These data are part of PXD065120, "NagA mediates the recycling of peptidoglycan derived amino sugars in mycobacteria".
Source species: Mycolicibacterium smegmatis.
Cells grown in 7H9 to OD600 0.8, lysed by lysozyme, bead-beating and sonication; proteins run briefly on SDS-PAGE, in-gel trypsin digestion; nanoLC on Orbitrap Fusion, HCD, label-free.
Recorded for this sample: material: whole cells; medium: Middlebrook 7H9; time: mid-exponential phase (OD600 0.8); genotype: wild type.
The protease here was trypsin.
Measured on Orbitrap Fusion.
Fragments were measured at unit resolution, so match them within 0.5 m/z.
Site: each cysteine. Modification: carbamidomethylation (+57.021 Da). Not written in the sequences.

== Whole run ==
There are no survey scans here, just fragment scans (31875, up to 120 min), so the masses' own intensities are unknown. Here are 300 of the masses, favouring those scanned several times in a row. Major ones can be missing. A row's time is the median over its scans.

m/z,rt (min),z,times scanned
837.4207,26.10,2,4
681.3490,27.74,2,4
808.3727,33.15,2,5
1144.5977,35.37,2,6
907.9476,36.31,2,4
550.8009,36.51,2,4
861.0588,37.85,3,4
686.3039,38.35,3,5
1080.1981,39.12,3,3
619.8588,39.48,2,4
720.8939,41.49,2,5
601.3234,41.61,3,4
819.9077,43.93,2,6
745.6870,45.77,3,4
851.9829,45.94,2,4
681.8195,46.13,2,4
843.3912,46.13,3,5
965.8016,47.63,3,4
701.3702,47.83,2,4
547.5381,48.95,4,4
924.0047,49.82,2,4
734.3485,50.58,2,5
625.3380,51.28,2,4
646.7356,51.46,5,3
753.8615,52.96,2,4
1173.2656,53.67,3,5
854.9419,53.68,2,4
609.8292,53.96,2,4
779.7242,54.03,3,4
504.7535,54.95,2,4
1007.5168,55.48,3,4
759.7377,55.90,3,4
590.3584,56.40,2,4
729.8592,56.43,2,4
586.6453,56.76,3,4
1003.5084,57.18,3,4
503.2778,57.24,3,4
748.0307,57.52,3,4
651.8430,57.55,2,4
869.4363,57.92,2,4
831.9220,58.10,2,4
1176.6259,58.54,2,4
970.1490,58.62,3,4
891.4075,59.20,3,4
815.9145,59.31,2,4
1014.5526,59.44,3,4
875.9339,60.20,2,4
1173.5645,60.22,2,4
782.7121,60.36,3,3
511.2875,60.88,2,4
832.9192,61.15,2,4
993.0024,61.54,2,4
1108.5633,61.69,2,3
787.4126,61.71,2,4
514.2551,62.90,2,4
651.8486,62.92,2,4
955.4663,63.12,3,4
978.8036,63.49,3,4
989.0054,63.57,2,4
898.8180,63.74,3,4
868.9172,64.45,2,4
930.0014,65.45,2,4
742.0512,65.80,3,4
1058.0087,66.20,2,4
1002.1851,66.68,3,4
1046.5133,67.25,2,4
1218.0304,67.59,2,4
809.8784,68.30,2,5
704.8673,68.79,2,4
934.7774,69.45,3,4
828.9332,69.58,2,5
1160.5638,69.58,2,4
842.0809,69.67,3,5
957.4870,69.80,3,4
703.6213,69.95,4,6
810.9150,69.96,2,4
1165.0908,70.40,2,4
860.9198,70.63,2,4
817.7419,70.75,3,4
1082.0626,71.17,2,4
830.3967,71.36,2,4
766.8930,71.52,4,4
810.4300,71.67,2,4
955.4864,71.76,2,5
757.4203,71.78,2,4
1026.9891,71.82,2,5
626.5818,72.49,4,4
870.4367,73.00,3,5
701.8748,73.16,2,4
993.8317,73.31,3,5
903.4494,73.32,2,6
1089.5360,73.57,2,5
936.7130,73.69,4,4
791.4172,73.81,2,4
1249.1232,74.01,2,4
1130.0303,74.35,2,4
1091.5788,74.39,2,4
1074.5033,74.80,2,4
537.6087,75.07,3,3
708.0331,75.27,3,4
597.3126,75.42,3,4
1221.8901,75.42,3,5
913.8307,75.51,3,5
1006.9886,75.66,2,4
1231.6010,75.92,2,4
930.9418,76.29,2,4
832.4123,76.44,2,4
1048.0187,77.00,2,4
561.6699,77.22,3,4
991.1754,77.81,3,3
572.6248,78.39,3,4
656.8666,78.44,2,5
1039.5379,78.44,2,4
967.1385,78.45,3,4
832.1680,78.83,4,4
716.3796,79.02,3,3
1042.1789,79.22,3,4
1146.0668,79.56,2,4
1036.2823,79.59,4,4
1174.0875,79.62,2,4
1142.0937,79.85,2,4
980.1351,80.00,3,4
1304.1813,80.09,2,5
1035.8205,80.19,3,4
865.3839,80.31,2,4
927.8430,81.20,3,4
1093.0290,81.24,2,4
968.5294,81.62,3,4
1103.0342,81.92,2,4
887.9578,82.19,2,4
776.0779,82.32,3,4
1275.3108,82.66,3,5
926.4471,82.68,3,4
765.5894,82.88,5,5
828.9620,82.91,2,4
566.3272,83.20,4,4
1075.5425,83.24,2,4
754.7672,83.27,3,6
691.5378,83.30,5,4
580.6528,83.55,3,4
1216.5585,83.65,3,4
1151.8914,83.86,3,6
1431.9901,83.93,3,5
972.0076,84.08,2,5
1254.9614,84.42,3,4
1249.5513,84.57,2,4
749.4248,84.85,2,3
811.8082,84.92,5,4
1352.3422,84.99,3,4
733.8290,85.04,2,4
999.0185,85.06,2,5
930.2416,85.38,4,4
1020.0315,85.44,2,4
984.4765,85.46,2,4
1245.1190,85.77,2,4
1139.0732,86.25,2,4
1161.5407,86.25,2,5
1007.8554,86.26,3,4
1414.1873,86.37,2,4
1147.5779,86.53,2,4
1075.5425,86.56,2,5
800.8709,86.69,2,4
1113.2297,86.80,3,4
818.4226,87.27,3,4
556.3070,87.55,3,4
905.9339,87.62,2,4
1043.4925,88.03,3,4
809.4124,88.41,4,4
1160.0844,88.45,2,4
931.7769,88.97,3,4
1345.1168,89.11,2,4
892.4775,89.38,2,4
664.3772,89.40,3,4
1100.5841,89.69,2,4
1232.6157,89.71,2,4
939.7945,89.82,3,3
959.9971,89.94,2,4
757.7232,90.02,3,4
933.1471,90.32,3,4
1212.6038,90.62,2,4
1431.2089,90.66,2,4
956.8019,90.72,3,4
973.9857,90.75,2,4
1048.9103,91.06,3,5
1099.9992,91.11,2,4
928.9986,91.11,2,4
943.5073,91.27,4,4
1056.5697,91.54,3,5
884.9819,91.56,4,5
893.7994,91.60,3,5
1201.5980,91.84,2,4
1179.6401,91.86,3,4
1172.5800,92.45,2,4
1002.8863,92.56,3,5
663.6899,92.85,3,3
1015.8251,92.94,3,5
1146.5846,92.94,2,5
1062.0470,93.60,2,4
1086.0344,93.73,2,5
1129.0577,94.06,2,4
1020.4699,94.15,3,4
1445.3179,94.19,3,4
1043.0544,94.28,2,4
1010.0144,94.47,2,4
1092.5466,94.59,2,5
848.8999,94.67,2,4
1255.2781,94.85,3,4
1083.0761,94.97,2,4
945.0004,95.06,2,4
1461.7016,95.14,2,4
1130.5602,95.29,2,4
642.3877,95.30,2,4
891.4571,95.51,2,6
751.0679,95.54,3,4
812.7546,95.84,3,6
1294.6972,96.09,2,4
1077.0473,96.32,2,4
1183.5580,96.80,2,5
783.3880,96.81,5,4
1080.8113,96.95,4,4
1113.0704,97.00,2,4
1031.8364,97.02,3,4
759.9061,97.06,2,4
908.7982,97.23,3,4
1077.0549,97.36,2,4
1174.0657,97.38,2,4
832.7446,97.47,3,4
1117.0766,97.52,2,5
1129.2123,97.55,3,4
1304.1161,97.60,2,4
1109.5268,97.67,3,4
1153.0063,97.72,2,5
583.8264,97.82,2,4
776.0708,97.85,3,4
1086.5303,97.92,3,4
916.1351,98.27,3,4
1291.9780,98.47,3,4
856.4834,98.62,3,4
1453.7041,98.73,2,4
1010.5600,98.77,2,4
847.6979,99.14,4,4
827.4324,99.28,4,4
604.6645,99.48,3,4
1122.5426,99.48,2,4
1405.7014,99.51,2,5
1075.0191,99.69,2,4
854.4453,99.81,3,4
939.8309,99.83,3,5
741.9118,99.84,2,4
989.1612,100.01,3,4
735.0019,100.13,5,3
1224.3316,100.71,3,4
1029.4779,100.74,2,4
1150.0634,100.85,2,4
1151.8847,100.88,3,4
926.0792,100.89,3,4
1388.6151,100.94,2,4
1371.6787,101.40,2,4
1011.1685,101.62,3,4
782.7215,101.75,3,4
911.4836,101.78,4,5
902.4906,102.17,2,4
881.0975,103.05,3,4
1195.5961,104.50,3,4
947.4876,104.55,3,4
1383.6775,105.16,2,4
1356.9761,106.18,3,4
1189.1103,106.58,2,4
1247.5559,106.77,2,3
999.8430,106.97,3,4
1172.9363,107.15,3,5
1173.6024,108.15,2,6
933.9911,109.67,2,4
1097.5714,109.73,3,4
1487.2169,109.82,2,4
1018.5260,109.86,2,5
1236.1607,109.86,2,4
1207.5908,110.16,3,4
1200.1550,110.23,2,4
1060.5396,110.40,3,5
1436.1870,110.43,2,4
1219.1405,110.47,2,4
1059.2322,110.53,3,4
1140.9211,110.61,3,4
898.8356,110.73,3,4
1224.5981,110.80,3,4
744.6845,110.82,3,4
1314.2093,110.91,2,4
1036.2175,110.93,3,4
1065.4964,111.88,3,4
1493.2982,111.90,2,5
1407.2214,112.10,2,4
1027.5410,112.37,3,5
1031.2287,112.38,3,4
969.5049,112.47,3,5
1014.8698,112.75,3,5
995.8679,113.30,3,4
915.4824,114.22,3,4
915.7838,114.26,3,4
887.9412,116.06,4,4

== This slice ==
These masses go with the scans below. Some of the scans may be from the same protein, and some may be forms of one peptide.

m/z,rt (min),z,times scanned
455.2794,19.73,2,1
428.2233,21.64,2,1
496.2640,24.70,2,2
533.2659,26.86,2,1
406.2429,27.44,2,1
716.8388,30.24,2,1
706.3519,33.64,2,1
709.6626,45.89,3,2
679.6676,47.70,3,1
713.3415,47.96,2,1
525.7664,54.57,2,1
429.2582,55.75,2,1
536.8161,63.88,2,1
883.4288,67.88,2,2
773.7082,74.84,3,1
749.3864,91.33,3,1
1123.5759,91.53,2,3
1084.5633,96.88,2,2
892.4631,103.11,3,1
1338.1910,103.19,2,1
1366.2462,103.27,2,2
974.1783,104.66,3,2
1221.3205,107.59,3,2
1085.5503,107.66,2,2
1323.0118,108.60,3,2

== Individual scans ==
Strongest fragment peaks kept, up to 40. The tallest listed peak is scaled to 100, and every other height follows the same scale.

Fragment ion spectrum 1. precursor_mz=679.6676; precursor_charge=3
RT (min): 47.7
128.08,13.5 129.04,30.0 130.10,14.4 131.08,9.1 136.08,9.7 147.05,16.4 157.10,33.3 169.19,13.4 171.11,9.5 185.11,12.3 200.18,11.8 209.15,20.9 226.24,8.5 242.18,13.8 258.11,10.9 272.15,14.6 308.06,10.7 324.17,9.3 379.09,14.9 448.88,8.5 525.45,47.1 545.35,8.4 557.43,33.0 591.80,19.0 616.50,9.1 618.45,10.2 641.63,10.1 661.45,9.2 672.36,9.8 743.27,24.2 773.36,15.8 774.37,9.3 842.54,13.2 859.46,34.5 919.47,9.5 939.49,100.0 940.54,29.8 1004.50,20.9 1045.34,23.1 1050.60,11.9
Sequences that fit:
* ALQDAGVTVHADPTEDELR | strong
Interpreted peaks:
a2 or y1-H2O	157.10
b2	185.11
y3++	209.15
y10++	591.80
y17+++	618.45
y11++	641.63
y5	661.45
y7	859.46
y9	1045.34

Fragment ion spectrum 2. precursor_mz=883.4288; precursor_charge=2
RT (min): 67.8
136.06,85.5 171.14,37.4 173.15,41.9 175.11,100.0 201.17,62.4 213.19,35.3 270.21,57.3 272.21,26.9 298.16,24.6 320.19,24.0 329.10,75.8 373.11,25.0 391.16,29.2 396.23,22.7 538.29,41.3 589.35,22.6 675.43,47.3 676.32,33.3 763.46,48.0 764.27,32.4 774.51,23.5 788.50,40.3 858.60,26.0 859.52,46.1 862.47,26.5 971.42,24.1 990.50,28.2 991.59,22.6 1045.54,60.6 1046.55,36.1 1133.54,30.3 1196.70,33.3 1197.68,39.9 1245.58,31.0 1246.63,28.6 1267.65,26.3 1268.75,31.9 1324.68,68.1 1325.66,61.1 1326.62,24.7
Sequences that fit:
* AEQLGGGYQVSSWVER | very strong
Interpreted peaks:
Imm-Y	136.06
a2	173.15
y1	175.11
b2	201.17
b3	329.10
b6-H2O	538.29
y4	589.35
y6	763.46
y14-H2O++	774.51
y7	862.47
y8	990.50
y8 M+1	991.59
y11	1267.65
y12	1324.68
y12 M+1	1325.66

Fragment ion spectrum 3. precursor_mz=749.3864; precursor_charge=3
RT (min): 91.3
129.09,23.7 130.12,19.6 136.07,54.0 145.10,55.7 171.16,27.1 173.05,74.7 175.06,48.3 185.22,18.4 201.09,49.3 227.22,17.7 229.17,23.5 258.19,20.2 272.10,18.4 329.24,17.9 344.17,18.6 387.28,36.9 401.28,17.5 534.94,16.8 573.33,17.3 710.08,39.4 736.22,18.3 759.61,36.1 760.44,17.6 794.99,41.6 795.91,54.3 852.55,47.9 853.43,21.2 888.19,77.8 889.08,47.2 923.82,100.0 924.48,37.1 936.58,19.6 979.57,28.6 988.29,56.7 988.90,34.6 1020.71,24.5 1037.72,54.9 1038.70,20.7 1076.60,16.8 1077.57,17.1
Sequences that fit:
* TAVEAADAVIAVSSGMRDDVLR | very strong
Interpreted peaks:
a2	145.10
b2	173.05
y1	175.06
b3	272.10
y3	387.28
b4	401.28
y13++	710.08
y14++	759.61
y15++	794.99
y16++	852.55
y17++	888.19
y18++	923.82
y19++	988.29
y20++	1037.72

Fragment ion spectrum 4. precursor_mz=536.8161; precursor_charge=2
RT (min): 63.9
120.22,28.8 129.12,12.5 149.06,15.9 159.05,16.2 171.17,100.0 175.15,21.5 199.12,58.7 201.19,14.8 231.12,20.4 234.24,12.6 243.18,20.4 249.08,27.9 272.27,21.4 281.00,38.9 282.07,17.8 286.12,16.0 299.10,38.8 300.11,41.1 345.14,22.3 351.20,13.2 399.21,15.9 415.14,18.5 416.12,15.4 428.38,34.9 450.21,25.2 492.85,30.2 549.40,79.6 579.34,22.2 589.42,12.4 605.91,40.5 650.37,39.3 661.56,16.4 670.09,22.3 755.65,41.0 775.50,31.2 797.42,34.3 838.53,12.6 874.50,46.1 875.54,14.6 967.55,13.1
Sequences that fit:
* VVVADLLESK | strong
Interpreted peaks:
y1-H2O	129.12
a2	171.17
b2	199.12
y2	234.24
y3-H2O	345.14
b4-H2O	351.20
b6-H2O	579.34
y5	589.42
y7	775.50
y8	874.50
y8 M+1	875.54

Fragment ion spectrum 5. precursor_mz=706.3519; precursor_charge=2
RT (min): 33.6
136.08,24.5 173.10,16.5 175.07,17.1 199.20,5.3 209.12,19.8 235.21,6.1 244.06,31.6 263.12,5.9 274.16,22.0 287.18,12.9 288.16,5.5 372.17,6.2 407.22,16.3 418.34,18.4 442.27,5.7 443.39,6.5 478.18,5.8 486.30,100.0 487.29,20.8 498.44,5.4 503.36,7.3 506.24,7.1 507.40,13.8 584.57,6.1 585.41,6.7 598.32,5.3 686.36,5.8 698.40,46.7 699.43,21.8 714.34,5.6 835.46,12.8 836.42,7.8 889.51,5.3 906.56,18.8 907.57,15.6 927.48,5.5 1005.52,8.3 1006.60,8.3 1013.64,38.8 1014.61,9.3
Sequences that fit:
* DGAYVAHPDPTLR | very strong
Interpreted peaks:
Imm-Y	136.08
b2	173.10
y1	175.07
b3	244.06
y3-NH3	372.17
b4	407.22
y7++	418.34
a5	478.18
y4	486.30
y4 M+1	487.29
b5	506.24
a7	686.36
y6	698.40
y6 M+1	699.43
b7	714.34
y7	835.46
y7 M+1	836.42
y8-NH3	889.51
y8	906.56
y9	1005.52

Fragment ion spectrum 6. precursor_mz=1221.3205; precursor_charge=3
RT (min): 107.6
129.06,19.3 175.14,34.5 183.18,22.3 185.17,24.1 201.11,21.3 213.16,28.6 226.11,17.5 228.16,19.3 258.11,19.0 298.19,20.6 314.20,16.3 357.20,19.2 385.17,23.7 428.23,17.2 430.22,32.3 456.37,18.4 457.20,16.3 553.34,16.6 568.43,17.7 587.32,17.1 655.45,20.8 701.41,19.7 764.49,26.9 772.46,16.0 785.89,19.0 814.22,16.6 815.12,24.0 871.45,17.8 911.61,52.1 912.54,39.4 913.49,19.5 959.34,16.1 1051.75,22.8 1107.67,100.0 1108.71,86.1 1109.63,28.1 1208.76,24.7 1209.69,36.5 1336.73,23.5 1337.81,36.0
Sequences that fit:
* ESSVAQAVDLVDKGGAVMIVGVAEGATPVPLGLIQDR | strong
Interpreted peaks:
y1	175.14
b4-H2O	385.17
y8++ or b5-H2O	456.37
y6	701.41
b16++	764.49
b8	772.46
b17++	814.22
y8	911.61
y10	1107.67
y10 M+1	1108.71
y11	1208.76
y13	1336.73

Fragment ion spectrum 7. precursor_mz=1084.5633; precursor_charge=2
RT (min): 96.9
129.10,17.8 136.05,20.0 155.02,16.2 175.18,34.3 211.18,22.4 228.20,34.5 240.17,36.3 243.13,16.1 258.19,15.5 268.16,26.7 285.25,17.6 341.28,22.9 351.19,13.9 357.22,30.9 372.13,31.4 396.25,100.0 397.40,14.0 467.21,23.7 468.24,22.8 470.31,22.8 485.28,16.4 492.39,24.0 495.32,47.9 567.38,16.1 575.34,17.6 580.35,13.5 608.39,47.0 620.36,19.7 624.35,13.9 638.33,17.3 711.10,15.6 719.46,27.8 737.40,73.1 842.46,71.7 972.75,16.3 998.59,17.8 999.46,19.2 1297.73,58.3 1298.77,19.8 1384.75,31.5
Sequences that fit:
* INEQVEASPEVAQVVSALER | strong
Interpreted peaks:
y1	175.18
b2-NH3	211.18
b2	228.20
b3	357.22
b4-H2O	467.21
y4-H2O	470.31
b4	485.28
b5-NH3	567.38
y5	575.34
y14-H2O++	719.46
y16++	842.46
y9	972.75
y12	1297.73
y12 M+1	1298.77
y13	1384.75

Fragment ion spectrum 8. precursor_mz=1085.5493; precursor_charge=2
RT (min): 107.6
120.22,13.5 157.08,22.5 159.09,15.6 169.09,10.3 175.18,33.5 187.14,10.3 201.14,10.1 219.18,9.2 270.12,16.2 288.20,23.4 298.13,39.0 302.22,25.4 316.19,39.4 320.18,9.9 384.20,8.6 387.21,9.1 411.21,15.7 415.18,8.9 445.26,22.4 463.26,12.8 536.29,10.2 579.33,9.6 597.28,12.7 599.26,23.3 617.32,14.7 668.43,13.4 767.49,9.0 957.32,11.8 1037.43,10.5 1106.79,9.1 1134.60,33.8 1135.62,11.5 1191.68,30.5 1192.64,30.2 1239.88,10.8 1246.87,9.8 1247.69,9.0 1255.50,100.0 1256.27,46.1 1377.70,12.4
Sequences that fit:
* SLDTELVASFAIDELLDYR | weak
* WISEADRTEPRPDARASGR | very weak
Interpreted peaks for the first candidate:
Imm-F	120.22
y1-H2O	157.08
y1	175.18
b2	201.14
a3	288.20
b3-H2O	298.13
b3	316.19
y2-H2O	320.18
b11	1134.60
b11 M+1	1135.62

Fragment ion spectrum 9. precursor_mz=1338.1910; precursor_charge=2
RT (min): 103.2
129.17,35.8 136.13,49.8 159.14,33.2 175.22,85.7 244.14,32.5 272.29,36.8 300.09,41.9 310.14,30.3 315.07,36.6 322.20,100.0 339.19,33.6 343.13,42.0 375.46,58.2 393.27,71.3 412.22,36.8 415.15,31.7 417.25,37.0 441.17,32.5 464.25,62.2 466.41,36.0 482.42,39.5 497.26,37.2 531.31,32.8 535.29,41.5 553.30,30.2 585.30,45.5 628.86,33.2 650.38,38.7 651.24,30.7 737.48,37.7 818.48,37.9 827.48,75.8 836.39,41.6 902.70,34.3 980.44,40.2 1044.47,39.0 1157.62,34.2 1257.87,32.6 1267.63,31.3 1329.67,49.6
Sequences that fit:
* ALHAAADSVLANVDAVLAANAADVDAAR | strong
Interpreted peaks:
y1	175.22
b3	322.20
b4	393.27
b5	464.25
y5	531.31
b6	535.29
b7	650.38
b8	737.48
b9-H2O	818.48
b9	836.39
y11	1044.47
y12	1157.62

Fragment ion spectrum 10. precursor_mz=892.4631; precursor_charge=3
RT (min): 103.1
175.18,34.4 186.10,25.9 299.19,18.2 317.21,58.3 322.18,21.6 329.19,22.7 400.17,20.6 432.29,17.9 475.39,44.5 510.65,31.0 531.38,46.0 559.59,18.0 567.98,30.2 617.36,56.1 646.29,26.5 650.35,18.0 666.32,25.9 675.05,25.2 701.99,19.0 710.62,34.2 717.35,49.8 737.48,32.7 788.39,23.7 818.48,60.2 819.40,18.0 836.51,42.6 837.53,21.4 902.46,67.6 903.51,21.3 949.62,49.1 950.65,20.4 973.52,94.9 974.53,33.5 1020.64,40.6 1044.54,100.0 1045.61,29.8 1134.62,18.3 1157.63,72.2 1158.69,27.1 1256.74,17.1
Same neutral mass as scan 9, in a different charge state and at about the same time. Shared peaks include scan 9's b3, b7, b8, b9, y1, y5, y11 and y12.
Sequences that fit:
* ALHAAADSVLANVDAVLAANAADVDAAR | very strong
Interpreted peaks:
y1	175.18
y3-H2O	299.19
y3	317.21
b3	322.18
y4	432.29
b10++	475.39
y5	531.38
b12++	567.98
b13++	617.36
y6	646.29
b7	650.35
b14-H2O++ or b14-NH3++	666.32
b14++	675.05
b15++	710.62
y7	717.35
b8	737.48
y8	788.39
b9-H2O	818.48
b9-H2O M+1	819.40
b9	836.51
b9 M+1	837.53
y9	902.46
y9 M+1	903.51
b10	949.62
b10 M+1	950.65
y10	973.52
y10 M+1	974.53
b11	1020.64
y11	1044.54
y11 M+1	1045.61
b12	1134.62
y12	1157.63
y12 M+1	1158.69
y13	1256.74

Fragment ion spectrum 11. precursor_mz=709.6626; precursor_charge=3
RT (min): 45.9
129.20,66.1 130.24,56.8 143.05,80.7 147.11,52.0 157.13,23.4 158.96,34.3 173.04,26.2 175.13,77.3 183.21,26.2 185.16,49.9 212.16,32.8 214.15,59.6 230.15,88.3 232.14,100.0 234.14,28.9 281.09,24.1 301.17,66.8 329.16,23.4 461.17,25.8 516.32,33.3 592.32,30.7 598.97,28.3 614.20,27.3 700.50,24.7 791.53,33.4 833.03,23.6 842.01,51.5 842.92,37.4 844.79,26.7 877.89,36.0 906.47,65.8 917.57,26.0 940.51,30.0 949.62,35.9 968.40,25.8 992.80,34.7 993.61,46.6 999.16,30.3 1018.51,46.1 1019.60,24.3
Sequences that fit: unknown

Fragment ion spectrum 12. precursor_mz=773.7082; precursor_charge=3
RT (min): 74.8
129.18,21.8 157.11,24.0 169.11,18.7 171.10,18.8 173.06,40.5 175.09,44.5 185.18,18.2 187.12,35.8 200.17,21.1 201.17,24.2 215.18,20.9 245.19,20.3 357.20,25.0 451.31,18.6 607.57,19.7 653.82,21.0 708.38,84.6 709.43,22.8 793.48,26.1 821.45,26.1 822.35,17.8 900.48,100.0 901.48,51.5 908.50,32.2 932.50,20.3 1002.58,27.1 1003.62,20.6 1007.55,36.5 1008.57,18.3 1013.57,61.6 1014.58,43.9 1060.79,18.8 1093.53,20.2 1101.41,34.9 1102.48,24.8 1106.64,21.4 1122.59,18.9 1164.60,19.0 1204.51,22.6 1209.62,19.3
Sequences that fit:
* SLLARDEDLPSGDELGAEFER | very strong
Interpreted peaks:
y1-H2O	157.11
a2	173.06
y1	175.09
b2	201.17
y3	451.31
y12++	653.82
y6	708.38
y6 M+1	709.43
y7	821.45
y7 M+1	822.35
b8	900.48
b8 M+1	901.48
y8-H2O	932.50
b9	1013.57
b9 M+1	1014.58
y10	1122.59
y11	1209.62

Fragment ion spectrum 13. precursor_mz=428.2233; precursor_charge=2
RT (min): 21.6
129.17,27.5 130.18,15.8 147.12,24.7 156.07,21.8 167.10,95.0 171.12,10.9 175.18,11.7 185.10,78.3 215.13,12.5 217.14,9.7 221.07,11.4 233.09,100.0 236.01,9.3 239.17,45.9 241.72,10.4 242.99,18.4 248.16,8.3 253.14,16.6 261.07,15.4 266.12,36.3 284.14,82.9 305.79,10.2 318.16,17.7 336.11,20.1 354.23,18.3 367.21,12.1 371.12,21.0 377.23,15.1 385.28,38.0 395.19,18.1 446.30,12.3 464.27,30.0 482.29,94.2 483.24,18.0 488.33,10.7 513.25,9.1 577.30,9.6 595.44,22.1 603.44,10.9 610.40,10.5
Sequences that fit:
* EMLPTHK | very strong
Interpreted peaks:
y1	147.12
a2	233.09
y4++	241.72
b2	261.07
y2-H2O	266.12
y2	284.14
y3-H2O	367.21
y3	385.28
y4-H2O	464.27
y4	482.29
y4 M+1	483.24
y5	595.44

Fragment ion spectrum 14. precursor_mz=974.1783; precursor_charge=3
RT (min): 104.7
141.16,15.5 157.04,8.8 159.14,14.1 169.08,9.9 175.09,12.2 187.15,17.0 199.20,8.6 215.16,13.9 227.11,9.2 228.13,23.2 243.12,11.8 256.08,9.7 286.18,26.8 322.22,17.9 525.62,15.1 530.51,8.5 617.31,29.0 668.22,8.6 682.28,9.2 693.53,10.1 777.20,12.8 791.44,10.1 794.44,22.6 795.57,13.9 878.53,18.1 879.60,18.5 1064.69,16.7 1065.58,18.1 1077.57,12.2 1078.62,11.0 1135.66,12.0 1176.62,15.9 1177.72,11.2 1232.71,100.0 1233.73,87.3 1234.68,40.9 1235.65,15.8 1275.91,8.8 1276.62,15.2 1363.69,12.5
Sequences that fit:
* ELIAEHTPWVGEVQVPASVSNLLEFR | very strong
Interpreted peaks:
Imm-W	159.14
y1	175.09
a2	215.16
b2	243.12
y2	322.22
b11++	617.31
b6	693.53
y6	791.44
b7	794.44
y7	878.53
y9	1064.69
b20++	1065.58
b9	1077.57
y10	1135.66
b10	1176.62
b10 M+1	1177.72
y11	1232.71

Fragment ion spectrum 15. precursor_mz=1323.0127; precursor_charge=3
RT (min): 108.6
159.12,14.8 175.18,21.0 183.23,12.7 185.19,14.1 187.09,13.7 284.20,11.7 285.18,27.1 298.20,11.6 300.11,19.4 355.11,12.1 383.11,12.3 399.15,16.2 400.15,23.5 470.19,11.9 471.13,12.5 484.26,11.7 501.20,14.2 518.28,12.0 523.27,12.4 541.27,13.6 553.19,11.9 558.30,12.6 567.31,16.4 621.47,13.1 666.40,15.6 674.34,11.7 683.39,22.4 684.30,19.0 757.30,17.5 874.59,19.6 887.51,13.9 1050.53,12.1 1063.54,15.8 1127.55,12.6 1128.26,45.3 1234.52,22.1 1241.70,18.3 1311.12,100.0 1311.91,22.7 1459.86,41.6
Sequences that fit:
* NGIDTTVWYPAEPGPDESVLAELGVDLNRPIVAFVGR | strong
Interpreted peaks:
Imm-W	159.12
y1	175.18
b3	285.18
b4-NH3	383.11
b4	400.15
b5-NH3	484.26
b5	501.20
y11++	621.47
b7-H2O	683.39
b8	887.51
b9	1050.53
y20++	1063.54
y21++	1127.55
y11	1241.70
y25++	1311.12

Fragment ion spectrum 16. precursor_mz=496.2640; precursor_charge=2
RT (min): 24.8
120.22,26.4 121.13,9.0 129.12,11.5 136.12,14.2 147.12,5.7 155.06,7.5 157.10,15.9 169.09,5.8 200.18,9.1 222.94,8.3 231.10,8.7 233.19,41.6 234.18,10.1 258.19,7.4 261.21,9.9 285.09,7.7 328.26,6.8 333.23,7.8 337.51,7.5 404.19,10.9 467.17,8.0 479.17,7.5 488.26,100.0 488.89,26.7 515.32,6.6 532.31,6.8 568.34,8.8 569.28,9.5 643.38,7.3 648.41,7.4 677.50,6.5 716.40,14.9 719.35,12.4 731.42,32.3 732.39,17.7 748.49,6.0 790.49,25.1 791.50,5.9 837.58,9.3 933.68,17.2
Sequences that fit:
* FLAQQAGEK | very strong
Interpreted peaks:
y1-H2O	129.12
y1	147.12
a2	233.19
y2-H2O	258.19
b2	261.21
y3	333.23
y4	404.19
y5-NH3	515.32
y5	532.31
y6-NH3	643.38
b7	716.40
y7	731.42
y7 M+1	732.39

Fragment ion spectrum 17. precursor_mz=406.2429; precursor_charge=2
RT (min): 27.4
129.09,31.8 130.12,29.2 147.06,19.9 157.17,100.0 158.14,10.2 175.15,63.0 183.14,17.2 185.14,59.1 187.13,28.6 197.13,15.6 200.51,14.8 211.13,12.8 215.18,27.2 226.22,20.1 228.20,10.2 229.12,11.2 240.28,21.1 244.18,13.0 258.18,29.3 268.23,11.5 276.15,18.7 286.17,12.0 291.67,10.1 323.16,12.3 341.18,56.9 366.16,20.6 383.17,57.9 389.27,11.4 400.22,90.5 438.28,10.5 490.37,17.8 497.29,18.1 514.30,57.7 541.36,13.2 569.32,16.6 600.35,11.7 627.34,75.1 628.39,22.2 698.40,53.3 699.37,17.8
Sequences that fit:
* LALNPQR | very strong
Interpreted peaks:
a2	157.17
y1	175.15
b2	185.14
y2-NH3	286.17
y3-NH3	383.17
y3	400.22
y4-NH3	497.29
y4	514.30
y5	627.34
y5 M+1	628.39
y6	698.40
y6 M+1	699.37

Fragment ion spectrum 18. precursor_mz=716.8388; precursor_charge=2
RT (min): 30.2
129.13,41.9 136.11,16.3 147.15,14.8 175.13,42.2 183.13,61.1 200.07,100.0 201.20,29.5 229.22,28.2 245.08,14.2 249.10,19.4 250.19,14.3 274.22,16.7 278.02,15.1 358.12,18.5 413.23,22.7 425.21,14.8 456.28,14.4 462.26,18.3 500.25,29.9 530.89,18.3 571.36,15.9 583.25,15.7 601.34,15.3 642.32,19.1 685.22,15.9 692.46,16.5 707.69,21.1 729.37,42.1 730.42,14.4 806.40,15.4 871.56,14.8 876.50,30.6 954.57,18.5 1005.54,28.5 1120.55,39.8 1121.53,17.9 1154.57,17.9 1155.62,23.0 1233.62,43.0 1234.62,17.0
Sequences that fit:
* AQLDEFSAASHEK | very strong
Interpreted peaks:
y1-H2O	129.13
y1	147.15
b2-NH3	183.13
b2	200.07
y3	413.23
y4	500.25
y5	571.36
y6	642.32
precursor-H2O++	707.69
y7	729.37
y7 M+1	730.42
y8	876.50
y9	1005.54
y10	1120.55
y10 M+1	1121.53
y11	1233.62
y11 M+1	1234.62

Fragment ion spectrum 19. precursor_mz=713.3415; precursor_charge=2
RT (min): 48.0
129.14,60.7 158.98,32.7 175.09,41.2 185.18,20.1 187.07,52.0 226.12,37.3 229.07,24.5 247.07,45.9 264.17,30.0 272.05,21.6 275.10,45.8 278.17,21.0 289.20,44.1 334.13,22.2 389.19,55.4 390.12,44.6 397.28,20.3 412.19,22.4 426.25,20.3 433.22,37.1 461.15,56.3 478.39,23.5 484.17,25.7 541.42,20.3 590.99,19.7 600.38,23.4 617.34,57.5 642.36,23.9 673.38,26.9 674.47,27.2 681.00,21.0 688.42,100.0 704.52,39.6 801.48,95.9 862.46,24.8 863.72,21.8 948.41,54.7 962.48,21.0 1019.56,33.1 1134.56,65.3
Sequences that fit:
* QYDAFIAAQENR | very strong
Interpreted peaks:
y1	175.09
a2	264.17
b2-NH3	275.10
y2	289.20
b3-H2O	389.19
b4-NH3	461.15
b4	478.39
y5-NH3	600.38
y5	617.34
y6	688.42
precursor-H2O++	704.52
y7	801.48
b8-H2O	862.46
y8	948.41
y9	1019.56
y10	1134.56

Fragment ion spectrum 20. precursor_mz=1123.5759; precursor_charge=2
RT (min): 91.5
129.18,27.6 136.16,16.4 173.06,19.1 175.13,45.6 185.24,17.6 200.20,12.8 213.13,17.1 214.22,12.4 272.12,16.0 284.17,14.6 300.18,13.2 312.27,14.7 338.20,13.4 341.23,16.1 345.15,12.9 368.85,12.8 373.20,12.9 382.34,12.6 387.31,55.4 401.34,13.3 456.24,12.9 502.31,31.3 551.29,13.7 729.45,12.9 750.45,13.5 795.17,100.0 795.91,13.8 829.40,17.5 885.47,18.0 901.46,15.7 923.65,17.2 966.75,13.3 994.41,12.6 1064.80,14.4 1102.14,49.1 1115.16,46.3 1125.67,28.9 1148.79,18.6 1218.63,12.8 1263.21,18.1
Same neutral mass as scan 3, at another charge and at about the same time. Shared peaks include that scan's b2, b3, b4, y1, y3, y15++ and y18++.
Sequences that fit:
* TAVEAADAVIAVSSGMRDDVLR | strong
Interpreted peaks:
b2	173.06
y1	175.13
b3	272.12
a4	373.20
y3	387.31
b4	401.34
y4	502.31
b8	729.45
y14-H2O++	750.45
y15++	795.17
y18++	923.65

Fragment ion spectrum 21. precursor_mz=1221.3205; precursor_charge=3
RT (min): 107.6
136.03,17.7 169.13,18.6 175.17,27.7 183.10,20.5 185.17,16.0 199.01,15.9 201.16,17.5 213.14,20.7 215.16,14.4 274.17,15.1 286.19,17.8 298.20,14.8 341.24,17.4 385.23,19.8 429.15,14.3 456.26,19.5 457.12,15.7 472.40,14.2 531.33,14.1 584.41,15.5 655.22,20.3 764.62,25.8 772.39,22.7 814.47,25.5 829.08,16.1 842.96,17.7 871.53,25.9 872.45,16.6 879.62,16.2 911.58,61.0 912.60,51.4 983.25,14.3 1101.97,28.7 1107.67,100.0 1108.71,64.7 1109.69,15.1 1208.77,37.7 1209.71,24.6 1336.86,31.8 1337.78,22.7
The same precursor as scan 6 and at about the same time. Recurring here: scan 6's b8, b16++, y1, y8, y10, y11 and y13.
Sequences that fit:
* ESSVAQAVDLVDKGGAVMIVGVAEGATPVPLGLIQDR | strong
Interpreted peaks:
y1	175.17
b2-H2O	199.01
b3-H2O	286.19
b4-H2O	385.23
b5-H2O	456.26
y4	531.33
b6-H2O	584.41
b16++	764.62
b8	772.39
y7	814.47
b18++	879.62
y8	911.58
y10	1107.67
y10 M+1	1108.71
y11	1208.77
y11 M+1	1209.71
y13	1336.86
y13 M+1	1337.78

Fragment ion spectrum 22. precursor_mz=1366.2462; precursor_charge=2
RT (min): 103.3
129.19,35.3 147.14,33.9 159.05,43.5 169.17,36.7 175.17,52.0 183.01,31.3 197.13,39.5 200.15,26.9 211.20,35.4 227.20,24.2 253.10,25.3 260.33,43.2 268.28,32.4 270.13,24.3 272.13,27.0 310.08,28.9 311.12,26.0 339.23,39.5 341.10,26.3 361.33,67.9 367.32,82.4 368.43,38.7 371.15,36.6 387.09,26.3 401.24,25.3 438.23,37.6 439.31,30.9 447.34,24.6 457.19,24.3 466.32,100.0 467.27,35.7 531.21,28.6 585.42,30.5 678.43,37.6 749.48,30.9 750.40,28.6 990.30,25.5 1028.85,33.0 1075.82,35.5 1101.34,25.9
Sequences that fit:
* VPLGVVGMVYEGRPNVTVDAFGLTLK | strong
Interpreted peaks:
y1-H2O	129.19
y1	147.14
a2	169.17
b2	197.13
y2	260.33
b3	310.08
a4	339.23
y3	361.33
b4	367.32
b5	466.32
b5 M+1	467.27
y5	531.21
y6	678.43
y7	749.48
y18++	990.30
b21++	1101.34

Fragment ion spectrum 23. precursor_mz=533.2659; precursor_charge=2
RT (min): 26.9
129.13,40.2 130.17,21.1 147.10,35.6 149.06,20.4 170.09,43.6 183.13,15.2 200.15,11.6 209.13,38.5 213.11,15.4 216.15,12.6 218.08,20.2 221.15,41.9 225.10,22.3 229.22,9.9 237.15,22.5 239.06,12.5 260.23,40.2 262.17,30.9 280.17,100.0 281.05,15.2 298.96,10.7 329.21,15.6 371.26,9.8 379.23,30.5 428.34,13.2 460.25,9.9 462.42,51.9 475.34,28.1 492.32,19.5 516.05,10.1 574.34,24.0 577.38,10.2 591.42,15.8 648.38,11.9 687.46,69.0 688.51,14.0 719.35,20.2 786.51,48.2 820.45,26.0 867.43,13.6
Sequences that fit:
* NMTAATTDIK | very strong
Interpreted peaks:
y1-H2O	129.13
y1	147.10
a2	218.08
b2-NH3	229.22
y2	260.23
b3-H2O	329.21
y5	577.38
y6	648.38
y7	719.35
y8	820.45

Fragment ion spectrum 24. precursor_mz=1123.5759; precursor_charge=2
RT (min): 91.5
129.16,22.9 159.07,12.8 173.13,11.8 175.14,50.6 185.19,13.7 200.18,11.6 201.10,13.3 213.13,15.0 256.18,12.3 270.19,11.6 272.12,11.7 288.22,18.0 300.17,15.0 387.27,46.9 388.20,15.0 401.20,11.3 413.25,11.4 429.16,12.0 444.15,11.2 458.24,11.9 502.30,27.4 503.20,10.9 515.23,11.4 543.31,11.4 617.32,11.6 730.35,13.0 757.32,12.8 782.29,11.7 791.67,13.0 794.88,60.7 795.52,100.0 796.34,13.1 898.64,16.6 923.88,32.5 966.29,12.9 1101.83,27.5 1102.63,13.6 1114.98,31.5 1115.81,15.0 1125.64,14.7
Same precursor as scan 20 and at about the same time. Shared peaks include that scan's b2, b3, b4, y1, y3, y4, y15++ and y18++.
Sequences that fit:
* TAVEAADAVIAVSSGMRDDVLR | strong
Interpreted peaks:
b2	173.13
y1	175.14
y2-H2O	270.19
b3	272.12
y2	288.22
y3	387.27
y3 M+1	388.20
b4	401.20
a5	444.15
y4	502.30
y4 M+1	503.20
a6	515.23
b6	543.31
y5	617.32
y15++	794.88
y18++	923.88
precursor-H2O++	1114.98

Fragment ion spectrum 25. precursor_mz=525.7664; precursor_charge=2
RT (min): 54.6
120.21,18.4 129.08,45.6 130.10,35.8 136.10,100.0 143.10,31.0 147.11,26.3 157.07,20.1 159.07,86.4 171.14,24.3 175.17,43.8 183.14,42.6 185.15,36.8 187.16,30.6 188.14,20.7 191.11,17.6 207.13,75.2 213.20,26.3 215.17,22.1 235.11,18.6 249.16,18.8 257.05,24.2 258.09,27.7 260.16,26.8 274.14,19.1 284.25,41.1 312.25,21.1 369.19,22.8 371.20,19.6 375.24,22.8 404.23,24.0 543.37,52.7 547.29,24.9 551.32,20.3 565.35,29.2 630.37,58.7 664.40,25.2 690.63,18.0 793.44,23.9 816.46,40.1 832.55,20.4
Sequences that fit:
* AYWSPADIK | very strong
Interpreted peaks:
y1-H2O	129.08
Imm-Y	136.10
y1	147.11
Imm-W	159.07
a2	207.13
b2	235.11
y2	260.16
y3	375.24
b3-NH3	404.23
y5	543.37
y6	630.37
y7	816.46

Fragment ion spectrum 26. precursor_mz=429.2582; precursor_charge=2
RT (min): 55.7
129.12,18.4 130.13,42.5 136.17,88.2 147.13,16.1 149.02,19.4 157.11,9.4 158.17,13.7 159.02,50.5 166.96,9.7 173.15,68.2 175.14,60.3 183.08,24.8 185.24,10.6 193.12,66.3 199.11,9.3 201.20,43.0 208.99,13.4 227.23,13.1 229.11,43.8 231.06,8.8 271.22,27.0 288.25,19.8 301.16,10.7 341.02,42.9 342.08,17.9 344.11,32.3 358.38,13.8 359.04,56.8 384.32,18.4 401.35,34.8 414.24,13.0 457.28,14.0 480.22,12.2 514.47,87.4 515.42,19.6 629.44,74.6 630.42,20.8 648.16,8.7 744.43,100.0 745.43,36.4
Sequences that fit:
* IDDILLR | very strong
Interpreted peaks:
y1-H2O	157.11
y1-NH3	158.17
y1	175.14
a2	201.20
b2	229.11
y2-NH3	271.22
y2	288.25
b3	344.11
y3-NH3	384.32
y3	401.35
b4	457.28
y4	514.47
y4 M+1	515.42
y5	629.44
y5 M+1	630.42
y6	744.43
y6 M+1	745.43

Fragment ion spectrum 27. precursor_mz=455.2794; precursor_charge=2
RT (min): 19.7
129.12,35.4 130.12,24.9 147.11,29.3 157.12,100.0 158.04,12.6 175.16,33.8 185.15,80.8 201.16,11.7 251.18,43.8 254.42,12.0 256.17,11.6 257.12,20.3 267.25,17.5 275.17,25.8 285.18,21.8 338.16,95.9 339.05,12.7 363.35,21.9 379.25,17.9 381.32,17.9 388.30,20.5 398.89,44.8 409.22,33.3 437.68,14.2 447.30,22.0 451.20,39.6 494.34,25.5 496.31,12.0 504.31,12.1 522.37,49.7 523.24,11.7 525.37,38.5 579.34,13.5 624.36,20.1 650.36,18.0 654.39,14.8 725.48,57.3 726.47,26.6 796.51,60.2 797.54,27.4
Sequences that fit:
* LAAEHLKK | very strong
Interpreted peaks:
y1-H2O	129.12
y1	147.11
a2	157.12
b2	185.15
b3	256.17
y2	275.17
y6++	363.35
y3	388.30
y7++	398.89
a5	494.34
b5-H2O	504.31
b5	522.37
b5 M+1	523.24
y4	525.37
y5	654.39
y6	725.48
y6 M+1	726.47
y7	796.51
y7 M+1	797.54

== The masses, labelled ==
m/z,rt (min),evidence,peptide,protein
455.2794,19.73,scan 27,LAAEHLKK,Conserved hypothetical alanine and leucine rich protein (I7G7B0)
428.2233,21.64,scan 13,EMLPTHK,glgM
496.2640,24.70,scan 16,FLAQQAGEK,Conserved hypothetical alanine and leucine rich protein (I7G7B0)
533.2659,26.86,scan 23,NMTAATTDIK,Steroid Delta-isomerase (I7GF19)
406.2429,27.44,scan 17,LALNPQR,proA
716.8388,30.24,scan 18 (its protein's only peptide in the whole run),AQLDEFSAASHEK,fadA6 (rests on one peptide)
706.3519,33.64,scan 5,DGAYVAHPDPTLR,glgM
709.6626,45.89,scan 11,unlabelled,-
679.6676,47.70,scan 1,ALQDAGVTVHADPTEDELR,proA
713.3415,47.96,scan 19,QYDAFIAAQENR,Conserved hypothetical alanine and leucine rich protein (I7G7B0)
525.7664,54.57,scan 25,AYWSPADIK,Steroid Delta-isomerase (I7GF19)
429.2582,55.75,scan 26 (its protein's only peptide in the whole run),IDDILLR,GCN5-related N-acetyltransferase (A0R2S9) (rests on one peptide)
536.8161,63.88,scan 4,VVVADLLESK,"Oxidoreductase, zinc-binding dehydrogenase family protein (A0QYB8)"
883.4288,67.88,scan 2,AEQLGGGYQVSSWVER,glgM
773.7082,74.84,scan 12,SLLARDEDLPSGDELGAEFER,Conserved hypothetical alanine and leucine rich protein (I7G7B0)
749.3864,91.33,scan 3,TAVEAADAVIAVSSGMRDDVLR,glgM
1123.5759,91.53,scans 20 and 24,TAVEAADAVIAVSSGMRDDVLR,glgM
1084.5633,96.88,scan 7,INEQVEASPEVAQVVSALER,Conserved hypothetical alanine and leucine rich protein (I7G7B0)
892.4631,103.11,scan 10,ALHAAADSVLANVDAVLAANAADVDAAR,proA
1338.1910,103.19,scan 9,ALHAAADSVLANVDAVLAANAADVDAAR,proA
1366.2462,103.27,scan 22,VPLGVVGMVYEGRPNVTVDAFGLTLK,proA
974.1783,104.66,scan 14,ELIAEHTPWVGEVQVPASVSNLLEFR,Conserved hypothetical alanine and leucine rich protein (I7G7B0)
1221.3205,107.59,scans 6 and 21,ESSVAQAVDLVDKGGAVMIVGVAEGATPVPLGLIQDR,"Oxidoreductase, zinc-binding dehydrogenase family protein (A0QYB8)"
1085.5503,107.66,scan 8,SLDTELVASFAIDELLDYR (only a guess),"Conserved hypothetical alanine and leucine rich protein (I7G7B0), if the peptide is right"
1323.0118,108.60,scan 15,NGIDTTVWYPAEPGPDESVLAELGVDLNRPIVAFVGR,glgM

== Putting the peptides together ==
- Scans 1, 9, 10, 17 and 22: 4 peptides of Gamma-glutamyl phosphate reductase (proA, A0R115). These scans cover residues 49-76, 88-94, 132-157 and 298-316 of its 424 residues.
- Scans 2, 3, 5, 13, 15, 20 and 24: 5 peptides of Alpha-maltose-1-phosphate synthase (glgM, A0R2E2). These scans cover residues 45-57, 119-156, 171-207 and 265-271 of its 387 residues.
- Scans 4, 6 and 21: 2 peptides of Oxidoreductase, zinc-binding dehydrogenase family protein (MSMEG_3603, A0QYB8). These scans cover residues 196-205 and 247-283 of its 348 residues.
- Scans 7, 12, 14, 16, 19 and 27: 6 peptides of Conserved hypothetical alanine and leucine rich protein (MSMEI_2678, I7G7B0). These scans cover residues 54-61, 171-196 and 255-316 of its 348 residues. Scan 8 may belong here too.
- Scans 23 and 25: 2 peptides of Steroid Delta-isomerase (MSMEI_5120, I7GF19). These scans cover residues 59-68 and 114-122 of its 124 residues.